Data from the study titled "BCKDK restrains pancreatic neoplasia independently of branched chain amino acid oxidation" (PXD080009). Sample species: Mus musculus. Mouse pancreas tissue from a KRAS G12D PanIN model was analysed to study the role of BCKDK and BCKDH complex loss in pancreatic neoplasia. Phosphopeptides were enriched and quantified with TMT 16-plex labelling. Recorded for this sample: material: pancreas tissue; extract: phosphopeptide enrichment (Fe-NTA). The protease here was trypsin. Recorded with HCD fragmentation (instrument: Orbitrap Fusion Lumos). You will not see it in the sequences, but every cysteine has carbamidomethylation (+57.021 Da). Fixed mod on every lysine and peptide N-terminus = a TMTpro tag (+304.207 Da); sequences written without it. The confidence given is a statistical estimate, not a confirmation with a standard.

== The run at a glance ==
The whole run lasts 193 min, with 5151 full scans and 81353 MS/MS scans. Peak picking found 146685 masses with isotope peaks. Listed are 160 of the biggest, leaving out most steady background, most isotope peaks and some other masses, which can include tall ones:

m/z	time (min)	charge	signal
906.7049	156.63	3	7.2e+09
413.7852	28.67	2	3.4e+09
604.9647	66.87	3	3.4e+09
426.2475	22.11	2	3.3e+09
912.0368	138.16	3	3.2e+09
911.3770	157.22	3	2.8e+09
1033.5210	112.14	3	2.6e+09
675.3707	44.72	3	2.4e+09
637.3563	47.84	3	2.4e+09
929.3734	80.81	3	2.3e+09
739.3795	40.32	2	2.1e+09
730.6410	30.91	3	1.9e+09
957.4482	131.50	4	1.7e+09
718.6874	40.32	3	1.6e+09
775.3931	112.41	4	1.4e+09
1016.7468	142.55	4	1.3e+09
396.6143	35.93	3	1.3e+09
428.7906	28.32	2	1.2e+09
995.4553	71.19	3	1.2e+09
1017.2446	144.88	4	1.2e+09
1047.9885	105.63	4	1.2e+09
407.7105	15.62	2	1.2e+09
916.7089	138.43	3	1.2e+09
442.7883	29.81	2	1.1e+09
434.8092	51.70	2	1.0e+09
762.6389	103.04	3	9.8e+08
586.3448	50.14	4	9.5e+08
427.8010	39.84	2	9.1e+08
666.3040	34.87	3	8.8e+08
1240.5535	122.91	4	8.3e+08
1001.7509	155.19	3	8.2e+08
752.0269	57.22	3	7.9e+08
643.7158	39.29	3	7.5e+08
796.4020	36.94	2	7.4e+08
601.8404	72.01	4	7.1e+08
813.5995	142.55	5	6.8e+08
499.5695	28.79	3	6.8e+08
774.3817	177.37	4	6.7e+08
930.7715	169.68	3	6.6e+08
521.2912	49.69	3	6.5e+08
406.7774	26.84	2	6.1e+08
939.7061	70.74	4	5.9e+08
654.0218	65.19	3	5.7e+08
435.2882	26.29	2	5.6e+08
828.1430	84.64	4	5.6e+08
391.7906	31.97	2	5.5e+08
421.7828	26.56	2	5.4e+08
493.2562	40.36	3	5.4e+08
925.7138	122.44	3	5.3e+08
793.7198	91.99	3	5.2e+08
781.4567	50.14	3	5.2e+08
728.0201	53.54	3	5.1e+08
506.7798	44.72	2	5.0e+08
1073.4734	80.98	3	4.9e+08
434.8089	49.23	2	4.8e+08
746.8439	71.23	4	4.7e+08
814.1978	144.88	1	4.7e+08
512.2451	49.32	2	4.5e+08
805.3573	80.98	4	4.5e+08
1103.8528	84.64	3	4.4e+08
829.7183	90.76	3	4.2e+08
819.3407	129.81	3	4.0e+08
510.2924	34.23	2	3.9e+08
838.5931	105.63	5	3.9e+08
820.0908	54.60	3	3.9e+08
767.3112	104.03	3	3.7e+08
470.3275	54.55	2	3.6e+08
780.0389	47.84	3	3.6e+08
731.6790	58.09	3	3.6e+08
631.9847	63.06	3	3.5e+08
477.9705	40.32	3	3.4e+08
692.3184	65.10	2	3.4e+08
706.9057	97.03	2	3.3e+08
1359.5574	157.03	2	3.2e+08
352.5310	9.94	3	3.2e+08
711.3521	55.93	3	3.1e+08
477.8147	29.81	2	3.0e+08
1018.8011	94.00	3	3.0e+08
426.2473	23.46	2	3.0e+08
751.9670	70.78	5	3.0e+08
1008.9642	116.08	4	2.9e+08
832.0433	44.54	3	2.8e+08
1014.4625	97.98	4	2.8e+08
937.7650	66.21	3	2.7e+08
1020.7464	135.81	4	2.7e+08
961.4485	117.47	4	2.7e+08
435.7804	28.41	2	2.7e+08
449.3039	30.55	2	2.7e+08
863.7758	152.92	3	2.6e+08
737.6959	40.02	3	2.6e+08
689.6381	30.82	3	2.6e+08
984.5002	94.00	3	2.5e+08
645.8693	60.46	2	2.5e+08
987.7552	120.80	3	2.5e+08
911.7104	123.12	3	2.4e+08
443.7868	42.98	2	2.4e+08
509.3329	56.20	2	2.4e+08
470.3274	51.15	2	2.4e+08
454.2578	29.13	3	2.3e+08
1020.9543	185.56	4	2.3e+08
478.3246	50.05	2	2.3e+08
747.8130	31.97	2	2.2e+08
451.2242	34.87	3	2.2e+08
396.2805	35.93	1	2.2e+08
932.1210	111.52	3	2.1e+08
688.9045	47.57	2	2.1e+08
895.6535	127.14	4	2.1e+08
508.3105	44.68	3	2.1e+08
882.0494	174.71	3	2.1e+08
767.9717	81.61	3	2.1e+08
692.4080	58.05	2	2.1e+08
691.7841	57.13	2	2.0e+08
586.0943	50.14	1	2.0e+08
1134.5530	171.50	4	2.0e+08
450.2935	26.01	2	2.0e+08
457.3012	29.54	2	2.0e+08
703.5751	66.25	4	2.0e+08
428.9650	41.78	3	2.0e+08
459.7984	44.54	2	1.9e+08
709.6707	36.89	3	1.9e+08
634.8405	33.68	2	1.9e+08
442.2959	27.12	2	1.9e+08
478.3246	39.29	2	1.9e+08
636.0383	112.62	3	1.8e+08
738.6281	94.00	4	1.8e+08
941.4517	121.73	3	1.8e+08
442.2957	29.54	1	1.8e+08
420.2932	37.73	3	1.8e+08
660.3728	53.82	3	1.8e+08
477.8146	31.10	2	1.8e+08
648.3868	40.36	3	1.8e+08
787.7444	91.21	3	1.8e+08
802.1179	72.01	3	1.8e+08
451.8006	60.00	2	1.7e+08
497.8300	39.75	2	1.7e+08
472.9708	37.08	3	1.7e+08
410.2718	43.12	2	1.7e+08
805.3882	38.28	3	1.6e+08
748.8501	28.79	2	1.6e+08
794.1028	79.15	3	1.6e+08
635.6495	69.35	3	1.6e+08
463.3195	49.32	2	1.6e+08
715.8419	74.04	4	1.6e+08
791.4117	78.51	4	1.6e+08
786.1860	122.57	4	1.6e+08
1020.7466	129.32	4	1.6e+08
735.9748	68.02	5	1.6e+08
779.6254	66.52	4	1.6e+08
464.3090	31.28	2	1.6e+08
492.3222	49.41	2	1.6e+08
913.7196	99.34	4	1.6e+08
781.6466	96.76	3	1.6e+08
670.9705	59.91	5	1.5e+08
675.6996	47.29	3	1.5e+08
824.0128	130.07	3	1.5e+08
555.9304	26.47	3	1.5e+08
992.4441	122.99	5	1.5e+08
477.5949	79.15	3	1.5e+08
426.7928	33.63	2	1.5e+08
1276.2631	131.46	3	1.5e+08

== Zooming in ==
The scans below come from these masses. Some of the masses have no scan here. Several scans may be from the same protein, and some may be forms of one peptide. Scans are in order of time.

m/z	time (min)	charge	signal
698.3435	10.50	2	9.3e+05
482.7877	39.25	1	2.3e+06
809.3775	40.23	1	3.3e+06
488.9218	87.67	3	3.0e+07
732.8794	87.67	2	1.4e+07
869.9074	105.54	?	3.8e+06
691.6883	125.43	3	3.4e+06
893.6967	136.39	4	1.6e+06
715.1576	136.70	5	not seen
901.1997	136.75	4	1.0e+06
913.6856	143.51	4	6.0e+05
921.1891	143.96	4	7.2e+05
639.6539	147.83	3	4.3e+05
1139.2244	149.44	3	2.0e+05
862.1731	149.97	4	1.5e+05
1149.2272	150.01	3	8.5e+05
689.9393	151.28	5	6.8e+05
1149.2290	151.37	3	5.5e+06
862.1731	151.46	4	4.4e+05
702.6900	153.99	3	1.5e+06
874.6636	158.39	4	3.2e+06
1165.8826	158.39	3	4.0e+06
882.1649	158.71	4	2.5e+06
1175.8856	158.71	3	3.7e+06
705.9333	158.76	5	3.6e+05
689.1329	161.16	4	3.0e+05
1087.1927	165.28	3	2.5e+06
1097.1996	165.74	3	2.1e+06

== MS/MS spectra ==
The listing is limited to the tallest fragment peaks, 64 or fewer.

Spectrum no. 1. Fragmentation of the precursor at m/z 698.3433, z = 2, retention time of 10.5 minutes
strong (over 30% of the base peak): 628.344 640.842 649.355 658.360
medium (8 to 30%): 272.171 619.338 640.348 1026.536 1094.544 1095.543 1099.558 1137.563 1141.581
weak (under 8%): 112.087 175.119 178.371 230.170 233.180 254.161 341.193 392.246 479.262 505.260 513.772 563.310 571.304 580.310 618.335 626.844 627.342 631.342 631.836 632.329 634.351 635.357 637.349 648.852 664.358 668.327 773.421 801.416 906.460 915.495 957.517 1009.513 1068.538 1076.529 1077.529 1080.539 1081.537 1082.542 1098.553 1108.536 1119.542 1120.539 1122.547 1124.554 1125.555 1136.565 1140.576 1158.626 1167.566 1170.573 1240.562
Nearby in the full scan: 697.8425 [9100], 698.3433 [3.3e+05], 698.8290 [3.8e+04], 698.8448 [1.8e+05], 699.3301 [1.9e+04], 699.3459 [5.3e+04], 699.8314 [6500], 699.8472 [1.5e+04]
What each peak is: 175.119 y1, 272.171 y2, 392.246 b1, 563.310 b3, 664.358 b4, 801.416 b5, 957.517 b6, 479.262 b6^2, 254.161 y2-H2O, 341.193 y3-H3PO4, 634.351 y5-H3PO4, 906.460 y8-H3PO4, 1026.536 b7-H3PO4, 513.772 b7-H3PO4^2, 773.421 a5, 649.355 precursor-H3PO4^2, 112.087 imm(R-NH3)
Proposed peptide: SGNTHRS(ph)PR
Confidence: confident, 99%
Also possible: none
Source protein: Cdc42 effector protein 1 (Cdc42ep1, Q91W92)

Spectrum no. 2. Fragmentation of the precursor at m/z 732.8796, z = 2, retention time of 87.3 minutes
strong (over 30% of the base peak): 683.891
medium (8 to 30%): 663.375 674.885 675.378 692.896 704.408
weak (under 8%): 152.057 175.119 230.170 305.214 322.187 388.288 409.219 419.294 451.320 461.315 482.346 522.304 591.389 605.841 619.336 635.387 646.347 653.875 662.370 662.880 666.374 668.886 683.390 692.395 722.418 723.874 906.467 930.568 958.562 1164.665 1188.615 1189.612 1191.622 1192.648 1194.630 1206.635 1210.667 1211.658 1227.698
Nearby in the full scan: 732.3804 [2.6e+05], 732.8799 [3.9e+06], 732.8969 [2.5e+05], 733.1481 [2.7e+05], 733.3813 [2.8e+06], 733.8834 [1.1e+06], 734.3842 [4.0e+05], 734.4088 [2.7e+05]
What each peak is: 175.119 y1, 322.187 y2, 409.219 y3, 522.304 y4, 635.387 y5, 461.315 b1, 663.375 b3, 704.408 y6-H3PO4, 906.467 y8-H3PO4, 646.347 b3-NH3, 958.562 b6-H3PO4, 683.891 precursor-H3PO4^2, 723.874 precursor-H2O^2, 305.214 intact tag
Proposed peptide: RSDS(ph)LLSFR
Confidence: confident, 99%
Also possible: none
Source protein: Cdc42 effector protein 1 (Cdc42ep1, Q91W92)

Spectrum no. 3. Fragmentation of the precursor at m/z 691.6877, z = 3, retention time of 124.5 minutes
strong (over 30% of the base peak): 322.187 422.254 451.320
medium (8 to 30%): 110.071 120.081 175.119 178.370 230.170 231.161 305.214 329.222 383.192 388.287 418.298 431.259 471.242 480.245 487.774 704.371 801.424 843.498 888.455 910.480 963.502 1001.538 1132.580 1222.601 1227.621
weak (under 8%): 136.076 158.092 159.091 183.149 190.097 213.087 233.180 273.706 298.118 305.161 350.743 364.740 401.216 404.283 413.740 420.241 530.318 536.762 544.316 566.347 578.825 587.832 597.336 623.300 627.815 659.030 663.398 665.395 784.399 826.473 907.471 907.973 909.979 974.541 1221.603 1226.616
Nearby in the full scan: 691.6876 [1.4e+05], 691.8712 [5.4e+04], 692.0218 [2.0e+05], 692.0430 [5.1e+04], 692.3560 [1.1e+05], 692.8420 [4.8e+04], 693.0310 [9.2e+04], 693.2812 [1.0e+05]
What each peak is: 175.119 y1, 322.187 y2, 704.371 y6, 801.424 y7, 401.216 y7^2, 888.455 y8, 1001.538 y9, 1132.580 y10, 231.161 b1^2, 471.242 b5^2, 536.762 b6^2, 158.092 y1-NH3, 305.161 y2-NH3, 784.399 y7-NH3, 329.222 b3-H3PO4^2, 364.740 b4-H3PO4^2, 843.498 b5-H3PO4, 422.254 b5-H3PO4^2, 974.541 b6-H3PO4, 487.774 b6-H3PO4^2, 544.316 b7-H3PO4^2, 587.832 b8-H3PO4^2, 627.815 b8-H2O^2, 659.030 precursor-H3PO4^3, 383.192 internal PLGD, 480.245 internal PPLGD, 120.081 imm(F), 305.214 intact tag
Proposed peptide: RLT(ph)ADMISPPLGDFR
Confidence: confident, 99%
Also possible: none
Source protein: Cdc42 effector protein 1 (Cdc42ep1, Q91W92)

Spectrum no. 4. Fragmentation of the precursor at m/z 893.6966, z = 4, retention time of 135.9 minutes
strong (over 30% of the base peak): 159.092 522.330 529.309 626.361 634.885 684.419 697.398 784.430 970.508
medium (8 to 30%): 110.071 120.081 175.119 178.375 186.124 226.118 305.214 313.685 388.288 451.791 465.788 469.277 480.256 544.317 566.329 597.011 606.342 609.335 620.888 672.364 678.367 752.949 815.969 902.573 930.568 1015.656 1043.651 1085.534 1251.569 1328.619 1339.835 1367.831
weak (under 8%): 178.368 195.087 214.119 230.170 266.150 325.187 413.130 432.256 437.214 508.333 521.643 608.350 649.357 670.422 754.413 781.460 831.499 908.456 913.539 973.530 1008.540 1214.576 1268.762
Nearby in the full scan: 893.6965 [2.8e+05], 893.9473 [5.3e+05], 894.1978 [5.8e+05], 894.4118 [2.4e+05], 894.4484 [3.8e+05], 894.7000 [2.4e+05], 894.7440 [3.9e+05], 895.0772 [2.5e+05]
What each peak is: 175.119 y1, 432.256 y4, 529.309 y5, 626.361 y6, 313.685 y6^2, 697.398 y7, 784.430 y8, 970.508 y9, 1085.534 y10, 1214.576 y11, 1328.619 y12, 831.499 b5, 930.568 b6, 465.788 b6^2, 1043.651 b7, 522.330 b7^2, 1268.762 b9, 634.885 b9^2, 1367.831 b10, 684.419 b10^2, 752.949 b11^2, 781.460 b12^2, 608.350 y6-H2O, 609.335 y6-NH3, 913.539 b6-NH3, 815.969 b13-H3PO4^2, 973.530 b15-H3PO4^2, 902.573 a6, 1015.656 a7, 1339.835 a10, 195.087 internal HG, 226.118 internal PQ, 266.150 internal APP, 325.187 internal PQV, 110.071 imm(H), 159.092 imm(W), 305.214 intact tag
Proposed peptide: RELAGVLPQVHGS(ph)WESLNEDWSAPPASVR
Confidence: confident, 98%
Also possible: none
Source protein: a variant or close relative of Cdc42 effector protein 1 (Cdc42ep1, Q91W92)

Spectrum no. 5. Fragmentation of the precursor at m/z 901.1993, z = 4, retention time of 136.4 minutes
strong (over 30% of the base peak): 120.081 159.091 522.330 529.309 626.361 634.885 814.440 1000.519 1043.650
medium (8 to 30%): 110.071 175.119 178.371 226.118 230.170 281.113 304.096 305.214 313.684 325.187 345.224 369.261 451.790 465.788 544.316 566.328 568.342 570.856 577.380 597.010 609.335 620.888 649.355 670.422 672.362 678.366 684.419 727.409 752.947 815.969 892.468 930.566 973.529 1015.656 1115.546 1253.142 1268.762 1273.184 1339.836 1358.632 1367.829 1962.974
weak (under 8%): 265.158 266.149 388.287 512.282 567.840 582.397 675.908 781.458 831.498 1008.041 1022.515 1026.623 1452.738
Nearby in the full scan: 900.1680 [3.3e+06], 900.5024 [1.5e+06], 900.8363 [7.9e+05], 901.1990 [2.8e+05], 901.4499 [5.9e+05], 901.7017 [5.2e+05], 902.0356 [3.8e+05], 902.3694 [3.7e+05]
What each peak is: 175.119 y1, 529.309 y5, 265.158 y5^2, 626.361 y6, 313.684 y6^2, 727.409 y7, 814.440 y8, 1000.519 y9, 1115.546 y10, 1358.632 y12, 831.498 b5, 930.566 b6, 465.788 b6^2, 1043.650 b7, 522.330 b7^2, 570.856 b8^2, 1268.762 b9, 634.885 b9^2, 1367.829 b10, 684.419 b10^2, 752.947 b11^2, 781.458 b12^2, 1022.515 b15^2, 512.282 y5-NH3, 609.335 y6-NH3, 1026.623 b7-NH3, 675.908 b10-NH3^2, 815.969 b13-H3PO4^2, 973.529 b15-H3PO4^2, 1015.656 a7, 1339.836 a10, 226.118 internal PQ, 266.149 internal PPA, 325.187 internal PQV, 110.071 imm(H), 159.091 imm(W), 305.214 intact tag
Proposed peptide: RELAGVLPQVHGS(ph)WESLNEDWSTPPASVR
Confidence: confident, 99%
Also possible: none
Source protein: Cdc42 effector protein 1 (Cdc42ep1, Q91W92)

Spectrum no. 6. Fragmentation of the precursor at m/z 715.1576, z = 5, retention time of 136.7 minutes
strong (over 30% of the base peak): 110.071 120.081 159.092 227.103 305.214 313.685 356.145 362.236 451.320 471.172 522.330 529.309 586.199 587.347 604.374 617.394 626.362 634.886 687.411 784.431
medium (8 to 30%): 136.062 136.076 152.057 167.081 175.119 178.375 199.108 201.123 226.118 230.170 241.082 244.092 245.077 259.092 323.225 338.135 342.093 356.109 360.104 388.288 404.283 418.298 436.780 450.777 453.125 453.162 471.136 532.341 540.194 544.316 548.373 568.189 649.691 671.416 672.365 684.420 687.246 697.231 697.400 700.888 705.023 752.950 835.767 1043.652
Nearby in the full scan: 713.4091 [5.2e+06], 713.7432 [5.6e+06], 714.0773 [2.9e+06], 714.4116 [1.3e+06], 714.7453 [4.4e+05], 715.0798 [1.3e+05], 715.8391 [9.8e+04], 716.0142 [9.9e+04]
What each peak is: 175.119 y1, 529.309 y5, 626.362 y6, 313.685 y6^2, 697.400 y7, 784.431 y8, 1043.652 b7, 522.330 b7^2, 634.886 b9^2, 684.420 b10^2, 752.950 b11^2, 110.071 imm(H), 159.092 imm(W), 305.214 intact tag
Proposed peptide: RELAGVLPQVHGS(ph)WESLNEDWSAPPASVR
Confidence: possible, 50%
Also possible: RELAGVLPQVHGSWES(ph)LNEDWSAPPASVR (possible, 40%)
Source protein: a variant or close relative of Cdc42 effector protein 1 (Cdc42ep1, Q91W92)

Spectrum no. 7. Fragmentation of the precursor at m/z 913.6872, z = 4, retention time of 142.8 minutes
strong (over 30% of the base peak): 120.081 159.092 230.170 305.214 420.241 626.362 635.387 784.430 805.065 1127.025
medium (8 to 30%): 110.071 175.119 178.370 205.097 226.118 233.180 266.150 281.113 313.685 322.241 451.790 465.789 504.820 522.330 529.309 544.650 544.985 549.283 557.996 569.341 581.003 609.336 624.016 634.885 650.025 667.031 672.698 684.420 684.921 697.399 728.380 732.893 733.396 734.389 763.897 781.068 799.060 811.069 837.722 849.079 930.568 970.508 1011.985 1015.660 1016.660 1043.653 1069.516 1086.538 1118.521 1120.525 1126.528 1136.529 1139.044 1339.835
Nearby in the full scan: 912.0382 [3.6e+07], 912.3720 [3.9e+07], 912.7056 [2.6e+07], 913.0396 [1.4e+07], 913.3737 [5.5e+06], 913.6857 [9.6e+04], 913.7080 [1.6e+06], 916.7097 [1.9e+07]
Compared with scan 4, the neutral mass is about 79.96 Da heavier. Recurring here: scan 4's b10^2, y1, y5, y6, y6^2, y7, y8 and y9.
What each peak is: 175.119 y1, 529.309 y5, 626.362 y6, 313.685 y6^2, 697.399 y7, 784.430 y8, 970.508 y9, 930.568 b6, 465.789 b6^2, 1043.653 b7, 522.330 b7^2, 634.885 b9^2, 684.420 b10^2, 609.336 y6-NH3, 1015.660 a7, 266.150 internal APP, 110.071 imm(H), 159.092 imm(W), 305.214 intact tag, 684.921 b10^2 iso1
Proposed peptide: RELAGVLPQVHGS(ph)WES(ph)LNEDWSAPPASVR
Confidence: probable, 90%
Also possible: none
Source protein: a variant or close relative of Cdc42 effector protein 1 (Cdc42ep1, Q91W92)

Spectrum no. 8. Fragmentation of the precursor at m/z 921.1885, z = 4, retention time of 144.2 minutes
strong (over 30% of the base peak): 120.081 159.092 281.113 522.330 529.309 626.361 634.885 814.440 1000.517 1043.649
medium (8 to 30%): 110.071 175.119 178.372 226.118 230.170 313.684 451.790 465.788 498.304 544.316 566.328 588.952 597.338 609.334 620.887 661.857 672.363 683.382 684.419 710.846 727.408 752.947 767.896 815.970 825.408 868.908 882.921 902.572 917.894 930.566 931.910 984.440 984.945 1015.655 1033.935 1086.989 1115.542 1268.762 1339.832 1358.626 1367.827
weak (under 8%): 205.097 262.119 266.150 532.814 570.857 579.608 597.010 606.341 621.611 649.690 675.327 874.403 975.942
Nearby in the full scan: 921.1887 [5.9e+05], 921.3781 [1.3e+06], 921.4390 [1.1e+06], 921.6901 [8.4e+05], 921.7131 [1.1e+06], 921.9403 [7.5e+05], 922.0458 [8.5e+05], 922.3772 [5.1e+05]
Against scan 5, this peptide measures about 79.96 Da heavier. Shared peaks include scan 5's y5, y6, y6^2, y7, y8, y9, y10 and y12.
What each peak is: 175.119 y1, 529.309 y5, 626.361 y6, 313.684 y6^2, 727.408 y7, 814.440 y8, 1000.517 y9, 1115.542 y10, 1358.626 y12, 930.566 b6, 465.788 b6^2, 1043.649 b7, 522.330 b7^2, 570.857 b8^2, 1268.762 b9, 634.885 b9^2, 1367.827 b10, 684.419 b10^2, 752.947 b11^2, 609.334 y6-NH3, 815.970 b13-H3PO4^2, 902.572 a6, 1015.655 a7, 1339.832 a10, 226.118 internal PQ, 266.150 internal PPA, 110.071 imm(H), 159.092 imm(W)
Proposed peptide: RELAGVLPQVHGS(ph)WES(ph)LNEDWSTPPASVR
Confidence: confident, 99%
Also possible: none
Source protein: Cdc42 effector protein 1 (Cdc42ep1, Q91W92)

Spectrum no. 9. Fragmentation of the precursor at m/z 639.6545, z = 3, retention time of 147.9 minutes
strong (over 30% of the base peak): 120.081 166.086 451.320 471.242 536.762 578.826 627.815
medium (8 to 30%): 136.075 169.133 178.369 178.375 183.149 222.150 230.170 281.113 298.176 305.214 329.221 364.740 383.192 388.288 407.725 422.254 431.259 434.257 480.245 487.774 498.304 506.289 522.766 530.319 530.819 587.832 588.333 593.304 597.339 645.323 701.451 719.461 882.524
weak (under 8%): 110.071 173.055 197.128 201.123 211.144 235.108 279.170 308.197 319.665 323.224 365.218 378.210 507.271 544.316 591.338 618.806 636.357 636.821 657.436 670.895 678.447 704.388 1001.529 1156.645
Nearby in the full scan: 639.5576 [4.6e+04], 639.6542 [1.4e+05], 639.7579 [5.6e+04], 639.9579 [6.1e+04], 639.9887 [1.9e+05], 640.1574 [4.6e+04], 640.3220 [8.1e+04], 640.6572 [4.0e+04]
Compared with scan 3, this peptide measures about 156.10 Da lighter. Shared peaks include that scan's b5^2 and b6^2. Moved by the same mass: scan 3's y2 to 166.086 (y1 here), y7 to 645.323 (y6 here).
What each peak is: 166.086 y1, 281.113 y2, 645.323 y6, 378.210 b3^2, 471.242 b5^2, 536.762 b6^2, 593.304 b7^2, 636.821 b8^2, 657.436 b3-H3PO4, 329.221 b3-H3PO4^2, 364.740 b4-H3PO4^2, 422.254 b5-H3PO4^2, 487.774 b6-H3PO4^2, 544.316 b7-H3PO4^2, 587.832 b8-H3PO4^2, 627.815 b8-H2O^2, 636.357 b9-H3PO4^2, 173.055 internal GD, 183.149 internal PL-CO, 201.123 internal IS, 211.144 internal PL, 298.176 internal ISP, 308.197 internal PPL, 365.218 internal PPLG, 383.192 internal PLGD, 480.245 internal PPLGD, 120.081 imm(F), 305.214 intact tag, 588.333 b8-H3PO4^2 iso1
Proposed peptide: RLT(ph)ADMISPPLGDF
Confidence: confident, 99%
Also possible: none
Source protein: Cdc42 effector protein 1 (Cdc42ep1, Q91W92)

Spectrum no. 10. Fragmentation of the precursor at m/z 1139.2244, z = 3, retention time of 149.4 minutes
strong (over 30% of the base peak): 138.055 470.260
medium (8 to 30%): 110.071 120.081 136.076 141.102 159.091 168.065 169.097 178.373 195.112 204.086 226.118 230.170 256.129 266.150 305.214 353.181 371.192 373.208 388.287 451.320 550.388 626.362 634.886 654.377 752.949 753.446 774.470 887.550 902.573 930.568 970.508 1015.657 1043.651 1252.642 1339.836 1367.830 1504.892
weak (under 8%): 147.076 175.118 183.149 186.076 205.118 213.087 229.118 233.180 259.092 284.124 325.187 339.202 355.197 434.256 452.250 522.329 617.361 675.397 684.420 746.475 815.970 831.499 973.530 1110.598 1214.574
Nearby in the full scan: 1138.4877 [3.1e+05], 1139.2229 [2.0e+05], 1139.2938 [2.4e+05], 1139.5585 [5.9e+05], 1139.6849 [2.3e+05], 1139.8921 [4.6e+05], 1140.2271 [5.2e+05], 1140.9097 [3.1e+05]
Compared with scan 4, the neutral mass is about 156.11 Da lighter. The peaks in common include that scan's b5, b6, b7, b7^2, b9^2, b10, b10^2 and b11^2. Shifted by that mass: scan 4's y5 to 373.208 (y4 here), y6 to 470.260 (y5 here).
What each peak is: 205.118 y2, 373.208 y4, 470.260 y5, 831.499 b5, 930.568 b6, 1043.651 b7, 522.329 b7^2, 634.886 b9^2, 1367.830 b10, 684.420 b10^2, 1504.892 b11, 752.949 b11^2, 355.197 y4-H2O, 452.250 y5-H2O, 815.970 b13-H3PO4^2, 973.530 b15-H3PO4^2, 1252.642 b20-H3PO4^2, 902.573 a6, 1015.657 a7, 1339.836 a10, 256.129 internal SAP, 266.150 internal APP, 325.187 internal PQV, 339.202 internal LPQ, 353.181 internal SAPP, 371.192 internal ELAG, 110.071 imm(H), 159.091 imm(W), 305.214 intact tag
Proposed peptide: RELAGVLPQVHGS(ph)WESLNEDWSAPPASV
Confidence: probable, 90%
Also possible: none
Source protein: a variant or close relative of Cdc42 effector protein 1 (Cdc42ep1, Q91W92)

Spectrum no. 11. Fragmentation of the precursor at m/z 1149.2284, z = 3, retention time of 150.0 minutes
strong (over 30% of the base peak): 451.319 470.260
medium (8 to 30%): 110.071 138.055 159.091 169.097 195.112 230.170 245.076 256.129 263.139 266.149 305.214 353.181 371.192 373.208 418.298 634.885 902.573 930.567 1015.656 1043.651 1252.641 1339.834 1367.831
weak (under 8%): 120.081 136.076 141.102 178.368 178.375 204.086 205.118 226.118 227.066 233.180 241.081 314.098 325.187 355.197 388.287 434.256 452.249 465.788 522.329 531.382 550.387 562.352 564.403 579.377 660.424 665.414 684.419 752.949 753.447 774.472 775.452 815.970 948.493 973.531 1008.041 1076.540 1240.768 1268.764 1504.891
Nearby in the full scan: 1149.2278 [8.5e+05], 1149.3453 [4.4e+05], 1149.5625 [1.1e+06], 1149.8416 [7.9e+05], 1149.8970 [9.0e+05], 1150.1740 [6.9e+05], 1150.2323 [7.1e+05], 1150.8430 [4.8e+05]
Against scan 5, this peptide measures about 156.10 Da lighter. Shared peaks include scan 5's b6^2, b7, b7^2, b9, b9^2, b10, b10^2 and b11^2. Shifted by that mass: scan 5's y5 to 373.208 (y4 here), y6 to 470.260 (y5 here).
What each peak is: 205.118 y2, 373.208 y4, 470.260 y5, 774.472 b4, 930.567 b6, 465.788 b6^2, 1043.651 b7, 522.329 b7^2, 1268.764 b9, 634.885 b9^2, 1367.831 b10, 684.419 b10^2, 1504.891 b11, 752.949 b11^2, 355.197 y4-H2O, 452.249 y5-H2O, 815.970 b13-H3PO4^2, 973.531 b15-H3PO4^2, 1252.641 b20-H3PO4^2, 902.573 a6, 1015.656 a7, 1240.768 a9, 1339.834 a10, 141.102 internal PA-CO, 169.097 internal PA, 195.112 internal PP, 226.118 internal PQ, 227.066 internal ED-H2O, 245.076 internal ED, 256.129 internal PAS, 266.149 internal PPA, 325.187 internal PQV, 353.181 internal PPAS, 371.192 internal ELAG, 110.071 imm(H), 159.091 imm(W), 305.214 intact tag, 753.447 b11^2 iso1
Proposed peptide: RELAGVLPQVHGS(ph)WESLNEDWSTPPASV
Confidence: probable, 85%
Also possible: none
Source protein: Cdc42 effector protein 1 (Cdc42ep1, Q91W92)

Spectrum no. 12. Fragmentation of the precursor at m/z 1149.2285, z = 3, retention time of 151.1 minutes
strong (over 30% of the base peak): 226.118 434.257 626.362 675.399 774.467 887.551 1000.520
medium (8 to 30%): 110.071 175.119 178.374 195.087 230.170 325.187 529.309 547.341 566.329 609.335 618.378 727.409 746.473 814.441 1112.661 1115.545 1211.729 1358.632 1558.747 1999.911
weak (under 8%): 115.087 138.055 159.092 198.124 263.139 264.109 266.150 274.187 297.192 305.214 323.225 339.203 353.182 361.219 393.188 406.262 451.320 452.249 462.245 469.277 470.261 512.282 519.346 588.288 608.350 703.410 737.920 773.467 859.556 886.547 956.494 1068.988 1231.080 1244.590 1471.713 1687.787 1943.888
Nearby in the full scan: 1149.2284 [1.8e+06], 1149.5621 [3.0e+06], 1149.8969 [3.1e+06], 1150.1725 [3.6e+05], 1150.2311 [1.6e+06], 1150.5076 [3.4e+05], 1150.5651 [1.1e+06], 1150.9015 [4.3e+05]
Relative to scan 5, the neutral mass is about 156.10 Da lighter. Shared peaks include that scan's y1, y5, y6, y7, y8, y9, y10 and y12. Shifted by that mass: scan 5's b5 to 675.399 (b4 here), b6 to 774.467 (b5 here), b7 to 887.551 (b6 here), b9 to 1112.661 (b8 here), b10 to 1211.729 (b9 here).
What each peak is: 175.119 y1, 274.187 y2, 361.219 y3, 529.309 y5, 626.362 y6, 727.409 y7, 814.441 y8, 1000.520 y9, 1115.545 y10, 1244.590 y11, 1358.632 y12, 1471.713 y13, 1558.747 y14, 1687.787 y15, 434.257 b1, 547.341 b2, 618.378 b3, 675.399 b4, 774.467 b5, 887.551 b6, 1112.661 b8, 1211.729 b9, 703.410 b11^2, 512.282 y5-NH3, 608.350 y6-H2O, 609.335 y6-NH3, 1999.911 y18-H3PO4, 1068.988 y19-H3PO4^2, 1231.080 y22-H3PO4^2, 737.920 b12-H3PO4^2, 406.262 a1, 519.346 a2, 746.473 a5, 859.556 a6, 195.087 internal HG, 198.124 internal PQ-CO, 226.118 internal PQ, 266.150 internal PPA, 325.187 internal PQV, 339.203 internal LPQ, 353.182 internal PPAS, 452.249 internal PPASV, 462.245 internal PQVH, 110.071 imm(H), 159.092 imm(W), 305.214 intact tag
Proposed peptide: ELAGVLPQVHGS(ph)WESLNEDWSTPPASVR
Confidence: confident, 99%
Also possible: none
Source protein: Cdc42 effector protein 1 (Cdc42ep1, Q91W92)

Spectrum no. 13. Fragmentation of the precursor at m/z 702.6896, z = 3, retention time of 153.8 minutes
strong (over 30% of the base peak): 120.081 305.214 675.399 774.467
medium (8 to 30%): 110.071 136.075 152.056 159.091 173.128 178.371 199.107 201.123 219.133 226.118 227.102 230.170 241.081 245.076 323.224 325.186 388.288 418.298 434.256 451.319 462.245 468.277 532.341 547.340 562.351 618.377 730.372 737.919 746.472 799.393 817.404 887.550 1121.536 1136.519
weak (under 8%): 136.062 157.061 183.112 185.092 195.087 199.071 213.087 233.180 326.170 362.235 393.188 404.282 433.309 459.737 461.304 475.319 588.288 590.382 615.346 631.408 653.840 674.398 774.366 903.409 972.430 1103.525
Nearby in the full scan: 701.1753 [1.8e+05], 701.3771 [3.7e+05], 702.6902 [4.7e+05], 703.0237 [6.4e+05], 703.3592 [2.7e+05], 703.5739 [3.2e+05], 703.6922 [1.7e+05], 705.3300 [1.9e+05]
Against scan 12, the neutral mass is about 1339.62 Da lighter. The peaks in common include scan 12's b1, b2, b3, b4, b5 and b6. Moved by the same mass: that scan's y14 to 219.133 (y2 here).
What each peak is: 219.133 y2, 434.256 b1, 547.340 b2, 618.377 b3, 675.399 b4, 774.467 b5, 887.550 b6, 201.123 y2-H2O, 1121.536 y10-H3PO4, 737.919 b12-H3PO4^2, 590.382 a3, 746.472 a5, 325.186 internal PQV, 462.245 internal PQVH, 110.071 imm(H), 159.091 imm(W), 305.214 intact tag
Proposed peptide: ELAGVLPQVHGS(ph)WESL
Confidence: confident, 98%
Also possible: none
Source protein: Cdc42 effector protein 1 (Cdc42ep1, Q91W92)

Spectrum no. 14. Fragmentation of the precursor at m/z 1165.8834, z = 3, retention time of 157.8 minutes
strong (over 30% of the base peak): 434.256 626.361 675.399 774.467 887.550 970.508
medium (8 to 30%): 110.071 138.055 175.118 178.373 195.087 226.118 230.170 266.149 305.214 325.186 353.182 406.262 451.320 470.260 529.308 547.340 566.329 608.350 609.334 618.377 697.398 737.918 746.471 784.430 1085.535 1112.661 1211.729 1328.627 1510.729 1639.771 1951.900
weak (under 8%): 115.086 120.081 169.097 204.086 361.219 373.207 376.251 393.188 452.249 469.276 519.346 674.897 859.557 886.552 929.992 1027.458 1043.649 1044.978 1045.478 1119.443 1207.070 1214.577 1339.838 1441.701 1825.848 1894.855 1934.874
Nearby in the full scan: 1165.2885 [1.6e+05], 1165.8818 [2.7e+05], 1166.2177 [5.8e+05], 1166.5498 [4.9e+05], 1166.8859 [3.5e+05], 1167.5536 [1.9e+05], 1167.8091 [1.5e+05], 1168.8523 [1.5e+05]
Compared with scan 4, this peptide measures about 76.13 Da lighter. The peaks in common include that scan's y5, y6, y7, y8, y9, y10, y11 and y12.
What each peak is: 175.118 y1, 361.219 y3, 529.308 y5, 626.361 y6, 697.398 y7, 784.430 y8, 970.508 y9, 1085.535 y10, 1214.577 y11, 1328.627 y12, 1441.701 y13, 434.256 b1, 547.340 b2, 618.377 b3, 675.399 b4, 774.467 b5, 887.550 b6, 1112.661 b8, 1211.729 b9, 674.897 b10^2, 608.350 y6-H2O, 609.334 y6-NH3, 1510.729 y14-H3PO4, 1639.771 y15-H3PO4, 1825.848 y16-H3PO4, 737.918 b12-H3PO4^2, 406.262 a1, 519.346 a2, 746.471 a5, 859.557 a6, 169.097 internal AP, 195.087 internal HG, 226.118 internal PQ, 266.149 internal APP, 325.186 internal PQV, 353.182 internal SAPP, 452.249 internal PPASV, 110.071 imm(H), 305.214 intact tag
Proposed peptide: ELAGVLPQVHGS(ph)WES(ph)LNEDWSAPPASVR
Confidence: confident, 99%
Also possible: none
Source protein: a variant or close relative of Cdc42 effector protein 1 (Cdc42ep1, Q91W92)

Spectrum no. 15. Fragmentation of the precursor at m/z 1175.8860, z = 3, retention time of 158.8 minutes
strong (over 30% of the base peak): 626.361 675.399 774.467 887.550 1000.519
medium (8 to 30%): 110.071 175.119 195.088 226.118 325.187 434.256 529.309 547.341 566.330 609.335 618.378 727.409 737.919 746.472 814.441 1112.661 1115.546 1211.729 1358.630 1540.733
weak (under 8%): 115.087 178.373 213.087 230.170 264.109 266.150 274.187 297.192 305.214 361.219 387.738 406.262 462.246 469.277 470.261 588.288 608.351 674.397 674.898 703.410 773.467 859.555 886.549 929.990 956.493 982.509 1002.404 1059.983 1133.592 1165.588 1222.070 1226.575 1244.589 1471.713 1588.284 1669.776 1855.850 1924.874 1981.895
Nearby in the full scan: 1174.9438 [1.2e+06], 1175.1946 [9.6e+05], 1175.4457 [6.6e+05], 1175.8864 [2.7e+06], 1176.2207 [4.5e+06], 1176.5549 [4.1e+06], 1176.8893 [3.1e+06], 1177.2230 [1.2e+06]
Compared with scan 12, this peptide measures about 79.97 Da heavier. Shared peaks include that scan's y6, y7, y8, y9, y10, y11, y12 and y13.
What each peak is: 175.119 y1, 274.187 y2, 361.219 y3, 529.309 y5, 626.361 y6, 727.409 y7, 814.441 y8, 1000.519 y9, 1115.546 y10, 1244.589 y11, 1358.630 y12, 1471.713 y13, 434.256 b1, 547.341 b2, 618.378 b3, 675.399 b4, 774.467 b5, 887.550 b6, 1112.661 b8, 1211.729 b9, 674.898 b10^2, 703.410 b11^2, 608.351 y6-H2O, 609.335 y6-NH3, 982.509 y9-H2O, 1226.575 y11-H2O, 1540.733 y14-H3PO4, 1669.776 y15-H3PO4, 1855.850 y16-H3PO4, 737.919 b12-H3PO4^2, 406.262 a1, 746.472 a5, 859.555 a6, 195.088 internal HG, 226.118 internal PQ, 266.150 internal PPA, 325.187 internal PQV, 462.246 internal PQVH, 110.071 imm(H), 305.214 intact tag
Proposed peptide: ELAGVLPQVHGS(ph)WES(ph)LNEDWSTPPASVR
Confidence: confident, 99%
Also possible: none
Source protein: Cdc42 effector protein 1 (Cdc42ep1, Q91W92)

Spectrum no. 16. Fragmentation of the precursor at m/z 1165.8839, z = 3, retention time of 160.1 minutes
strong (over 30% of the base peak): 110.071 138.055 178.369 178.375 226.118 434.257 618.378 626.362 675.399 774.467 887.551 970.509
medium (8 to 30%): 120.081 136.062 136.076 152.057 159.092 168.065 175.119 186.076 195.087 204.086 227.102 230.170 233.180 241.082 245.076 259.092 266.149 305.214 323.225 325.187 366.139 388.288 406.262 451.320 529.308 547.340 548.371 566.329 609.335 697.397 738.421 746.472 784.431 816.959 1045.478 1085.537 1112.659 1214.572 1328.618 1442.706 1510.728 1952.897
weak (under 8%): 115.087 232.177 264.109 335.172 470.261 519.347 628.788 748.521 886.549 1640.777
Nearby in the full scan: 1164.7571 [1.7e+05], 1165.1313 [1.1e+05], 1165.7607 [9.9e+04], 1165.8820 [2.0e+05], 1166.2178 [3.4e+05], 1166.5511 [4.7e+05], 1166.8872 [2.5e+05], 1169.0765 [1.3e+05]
The same precursor as scan 14, but 2 min later. Shared peaks include scan 14's y5, y6, y7, y8, y9, y10, y11 and y12.
What each peak is: 175.119 y1, 529.308 y5, 626.362 y6, 697.397 y7, 784.431 y8, 970.509 y9, 1085.537 y10, 1214.572 y11, 1328.618 y12, 434.257 b1, 547.340 b2, 618.378 b3, 675.399 b4, 774.467 b5, 887.551 b6, 1112.659 b8, 609.335 y6-NH3, 1510.728 y14-H3PO4, 406.262 a1, 519.347 a2, 746.472 a5, 195.087 internal HG, 226.118 internal PQ, 245.076 internal ED, 266.149 internal APP, 325.187 internal PQV, 110.071 imm(H), 159.092 imm(W), 305.214 intact tag
Proposed peptide: ELAGVLPQVHGS(ph)WES(ph)LNEDWSAPPASVR
Confidence: confident, 99%
Also possible: none
Source protein: a variant or close relative of Cdc42 effector protein 1 (Cdc42ep1, Q91W92)

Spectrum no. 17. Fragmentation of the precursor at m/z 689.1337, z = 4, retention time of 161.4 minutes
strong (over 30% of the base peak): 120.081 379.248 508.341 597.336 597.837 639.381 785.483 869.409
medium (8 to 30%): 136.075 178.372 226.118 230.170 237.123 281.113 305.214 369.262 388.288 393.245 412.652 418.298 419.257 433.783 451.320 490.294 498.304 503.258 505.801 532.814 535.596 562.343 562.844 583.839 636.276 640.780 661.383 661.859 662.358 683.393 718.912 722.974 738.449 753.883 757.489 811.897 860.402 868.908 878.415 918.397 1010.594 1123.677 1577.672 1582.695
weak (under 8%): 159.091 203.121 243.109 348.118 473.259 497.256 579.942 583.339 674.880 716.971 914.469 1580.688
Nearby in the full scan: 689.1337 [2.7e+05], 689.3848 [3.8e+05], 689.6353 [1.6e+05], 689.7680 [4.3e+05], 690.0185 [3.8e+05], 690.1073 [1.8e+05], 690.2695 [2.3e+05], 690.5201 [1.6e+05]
What each peak is: 451.320 y1, 508.341 y2, 639.381 y3, 738.449 y4, 419.257 b1, 490.294 b2, 785.483 b5, 1010.594 b7, 1123.677 b8, 757.489 a5, 136.075 imm(Y), 305.214 intact tag
Proposed peptide: NAIS(-h2o)LPQLNQATYDSLVMGK
Confidence: possible, 40%
Also possible: none
Source protein: Cdc42 effector protein 1 (Cdc42ep1, Q91W92), if the peptide is right

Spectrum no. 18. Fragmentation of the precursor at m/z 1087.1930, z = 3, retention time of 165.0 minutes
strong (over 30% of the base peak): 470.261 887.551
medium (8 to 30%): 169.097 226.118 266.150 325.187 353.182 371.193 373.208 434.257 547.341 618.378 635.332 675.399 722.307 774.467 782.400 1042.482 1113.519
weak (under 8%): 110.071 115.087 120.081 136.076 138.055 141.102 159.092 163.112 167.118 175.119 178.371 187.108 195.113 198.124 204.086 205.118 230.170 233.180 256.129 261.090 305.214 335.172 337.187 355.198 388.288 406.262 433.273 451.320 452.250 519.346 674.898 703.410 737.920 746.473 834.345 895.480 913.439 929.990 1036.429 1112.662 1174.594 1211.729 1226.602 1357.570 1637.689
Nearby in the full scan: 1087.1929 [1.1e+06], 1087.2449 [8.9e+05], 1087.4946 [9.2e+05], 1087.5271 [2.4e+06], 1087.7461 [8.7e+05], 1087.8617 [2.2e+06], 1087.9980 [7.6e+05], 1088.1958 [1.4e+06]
Against scan 10, this peptide measures about 156.09 Da lighter. Recurring here: scan 10's y2, y4 and y5. Shifted by that mass, divided by the ion's charge: that scan's b5 to 675.399 (b4 here), b6 to 774.467 (b5 here), b7 to 887.551 (b6 here), b10 to 1211.729 (b9 here), b11^2 to 674.898 (b10^2 here).
What each peak is: 205.118 y2, 373.208 y4, 470.261 y5, 434.257 b1, 547.341 b2, 618.378 b3, 675.399 b4, 774.467 b5, 887.551 b6, 1112.662 b8, 1211.729 b9, 674.898 b10^2, 703.410 b11^2, 187.108 y2-H2O, 355.198 y4-H2O, 452.250 y5-H2O, 737.920 b12-H3PO4^2, 895.480 b14-H3PO4^2, 1174.594 b19-H3PO4^2, 406.262 a1, 519.346 a2, 746.473 a5, 141.102 internal AP-CO, 167.118 internal PP-CO, 169.097 internal AP, 195.113 internal PP, 198.124 internal PQ-CO, 226.118 internal PQ, 256.129 internal SAP, 266.150 internal APP, 325.187 internal PQV, 337.187 internal APPA, 353.182 internal SAPP, 110.071 imm(H), 159.092 imm(W), 305.214 intact tag
Proposed peptide: ELAGVLPQVHGS(ph)WESLNEDWSAPPASV
Confidence: confident, 98%
Also possible: none
Source protein: a variant or close relative of Cdc42 effector protein 1 (Cdc42ep1, Q91W92)

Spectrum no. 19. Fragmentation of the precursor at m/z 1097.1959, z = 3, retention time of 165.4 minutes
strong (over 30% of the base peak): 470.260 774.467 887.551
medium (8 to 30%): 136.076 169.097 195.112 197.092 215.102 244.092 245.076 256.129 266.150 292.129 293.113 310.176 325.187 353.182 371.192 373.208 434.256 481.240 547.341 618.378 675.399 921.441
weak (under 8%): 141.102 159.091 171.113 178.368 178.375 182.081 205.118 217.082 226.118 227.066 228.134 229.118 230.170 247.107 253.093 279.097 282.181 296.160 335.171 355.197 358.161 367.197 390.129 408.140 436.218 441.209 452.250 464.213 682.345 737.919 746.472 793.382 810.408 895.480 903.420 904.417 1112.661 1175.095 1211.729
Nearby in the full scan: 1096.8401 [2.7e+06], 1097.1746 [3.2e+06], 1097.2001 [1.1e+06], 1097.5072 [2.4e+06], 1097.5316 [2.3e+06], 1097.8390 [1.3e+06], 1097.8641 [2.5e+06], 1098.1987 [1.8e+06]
Compared with scan 11, the neutral mass is about 156.10 Da lighter. Shared peaks include that scan's y2, y4 and y5. Shifted by that mass: scan 11's b4 to 618.378 (b3 here), b6 to 774.467 (b5 here), b7 to 887.551 (b6 here), b9 to 1112.661 (b8 here), b10 to 1211.729 (b9 here).
What each peak is: 205.118 y2, 373.208 y4, 470.260 y5, 434.256 b1, 547.341 b2, 618.378 b3, 675.399 b4, 774.467 b5, 887.551 b6, 1112.661 b8, 1211.729 b9, 355.197 y4-H2O, 452.250 y5-H2O, 737.919 b12-H3PO4^2, 895.480 b14-H3PO4^2, 746.472 a5, 141.102 internal PA-CO, 169.097 internal PA, 195.112 internal PP, 217.082 internal ES, 226.118 internal PQ, 227.066 internal ED-H2O, 228.134 internal QV, 244.092 internal NE, 245.076 internal ED, 256.129 internal PAS, 266.150 internal PPA, 296.160 internal TPP, 325.187 internal PQV, 353.182 internal PPAS, 367.197 internal TPPA, 159.091 imm(W)
Proposed peptide: ELAGVLPQVHGS(ph)WESLNEDWSTPPASV
Confidence: probable, 95%
Also possible: none
Source protein: Cdc42 effector protein 1 (Cdc42ep1, Q91W92)

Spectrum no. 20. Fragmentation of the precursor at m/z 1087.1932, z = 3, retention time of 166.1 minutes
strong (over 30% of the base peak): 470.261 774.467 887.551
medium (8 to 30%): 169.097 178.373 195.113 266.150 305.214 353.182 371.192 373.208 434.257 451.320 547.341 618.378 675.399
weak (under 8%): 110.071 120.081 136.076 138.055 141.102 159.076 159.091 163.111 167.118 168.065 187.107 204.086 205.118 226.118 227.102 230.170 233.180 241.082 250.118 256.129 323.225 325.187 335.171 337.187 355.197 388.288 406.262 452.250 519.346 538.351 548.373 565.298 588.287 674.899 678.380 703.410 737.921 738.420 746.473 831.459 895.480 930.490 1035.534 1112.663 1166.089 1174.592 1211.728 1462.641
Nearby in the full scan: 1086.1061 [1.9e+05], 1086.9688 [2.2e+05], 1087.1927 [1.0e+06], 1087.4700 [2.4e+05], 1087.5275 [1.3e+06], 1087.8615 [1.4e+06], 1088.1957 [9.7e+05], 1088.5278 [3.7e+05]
Same precursor as scan 18. Recurring here: scan 18's b6, b8, b9, b10^2, b11^2, y2, y4 and y5.
What each peak is: 205.118 y2, 373.208 y4, 470.261 y5, 434.257 b1, 547.341 b2, 618.378 b3, 675.399 b4, 774.467 b5, 887.551 b6, 1112.663 b8, 1211.728 b9, 674.899 b10^2, 703.410 b11^2, 187.107 y2-H2O, 355.197 y4-H2O, 452.250 y5-H2O, 737.921 b12-H3PO4^2, 895.480 b14-H3PO4^2, 1174.592 b19-H3PO4^2, 406.262 a1, 519.346 a2, 746.473 a5, 141.102 internal AP-CO, 159.076 internal SA, 167.118 internal PP-CO, 169.097 internal AP, 195.113 internal PP, 226.118 internal PQ, 256.129 internal SAP, 266.150 internal APP, 325.187 internal PQV, 337.187 internal APPA, 353.182 internal SAPP, 110.071 imm(H), 159.091 imm(W), 305.214 intact tag, 738.420 b12-H3PO4^2 iso1
Proposed peptide: ELAGVLPQVHGS(ph)WESLNEDWSAPPASV
Confidence: confident, 98%
Also possible: none
Source protein: a variant or close relative of Cdc42 effector protein 1 (Cdc42ep1, Q91W92)

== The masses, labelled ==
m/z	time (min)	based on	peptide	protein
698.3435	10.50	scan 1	SGNTHRS(ph)PR	Cdc42ep1
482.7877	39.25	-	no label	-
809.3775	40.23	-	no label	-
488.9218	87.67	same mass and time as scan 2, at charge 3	RSDS(ph)LLSFR	Cdc42ep1
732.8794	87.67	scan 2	RSDS(ph)LLSFR	Cdc42ep1
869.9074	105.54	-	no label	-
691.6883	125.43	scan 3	RLT(ph)ADMISPPLGDFR	Cdc42ep1
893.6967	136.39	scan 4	RELAGVLPQVHGS(ph)WESLNEDWSAPPASVR	a variant or close relative of Cdc42ep1
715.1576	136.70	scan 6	RELAGVLPQVHGS(ph)WESLNEDWSAPPASVR (site uncertain)	a variant or close relative of Cdc42ep1
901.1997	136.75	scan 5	RELAGVLPQVHGS(ph)WESLNEDWSTPPASVR	Cdc42ep1
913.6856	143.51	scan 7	RELAGVLPQVHGS(ph)WES(ph)LNEDWSAPPASVR	a variant or close relative of Cdc42ep1
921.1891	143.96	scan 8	RELAGVLPQVHGS(ph)WES(ph)LNEDWSTPPASVR	Cdc42ep1
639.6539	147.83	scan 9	RLT(ph)ADMISPPLGDF	Cdc42ep1
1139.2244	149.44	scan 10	RELAGVLPQVHGS(ph)WESLNEDWSAPPASV	a variant or close relative of Cdc42ep1
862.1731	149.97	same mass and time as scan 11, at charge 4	RELAGVLPQVHGS(ph)WESLNEDWSTPPASV	Cdc42ep1
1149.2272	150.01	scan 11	RELAGVLPQVHGS(ph)WESLNEDWSTPPASV	Cdc42ep1
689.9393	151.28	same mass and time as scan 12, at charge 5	ELAGVLPQVHGS(ph)WESLNEDWSTPPASVR	Cdc42ep1
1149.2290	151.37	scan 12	ELAGVLPQVHGS(ph)WESLNEDWSTPPASVR	Cdc42ep1
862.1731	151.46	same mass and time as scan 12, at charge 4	ELAGVLPQVHGS(ph)WESLNEDWSTPPASVR	Cdc42ep1
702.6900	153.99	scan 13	ELAGVLPQVHGS(ph)WESL	Cdc42ep1
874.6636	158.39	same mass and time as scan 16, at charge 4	ELAGVLPQVHGS(ph)WES(ph)LNEDWSAPPASVR	a variant or close relative of Cdc42ep1
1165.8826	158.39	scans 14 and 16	ELAGVLPQVHGS(ph)WES(ph)LNEDWSAPPASVR	a variant or close relative of Cdc42ep1
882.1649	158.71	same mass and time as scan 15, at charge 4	ELAGVLPQVHGS(ph)WES(ph)LNEDWSTPPASVR	Cdc42ep1
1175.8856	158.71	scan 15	ELAGVLPQVHGS(ph)WES(ph)LNEDWSTPPASVR	Cdc42ep1
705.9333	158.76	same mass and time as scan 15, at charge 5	ELAGVLPQVHGS(ph)WES(ph)LNEDWSTPPASVR	Cdc42ep1
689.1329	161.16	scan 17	NAIS(-h2o)LPQLNQATYDSLVMGK (only a guess)	Cdc42ep1, if the peptide is right
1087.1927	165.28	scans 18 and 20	ELAGVLPQVHGS(ph)WESLNEDWSAPPASV	a variant or close relative of Cdc42ep1
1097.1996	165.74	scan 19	ELAGVLPQVHGS(ph)WESLNEDWSTPPASV	Cdc42ep1

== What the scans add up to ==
- Scans 1, 2, 3, 4, 5, 6, 7, 8, 9, 10, 11, 12, 13, 14, 15, 16, 18, 19 and 20: 13 peptides of Cdc42 effector protein 1 (Cdc42ep1, Q91W92) or of its close relatives. Scan 17 may belong here too.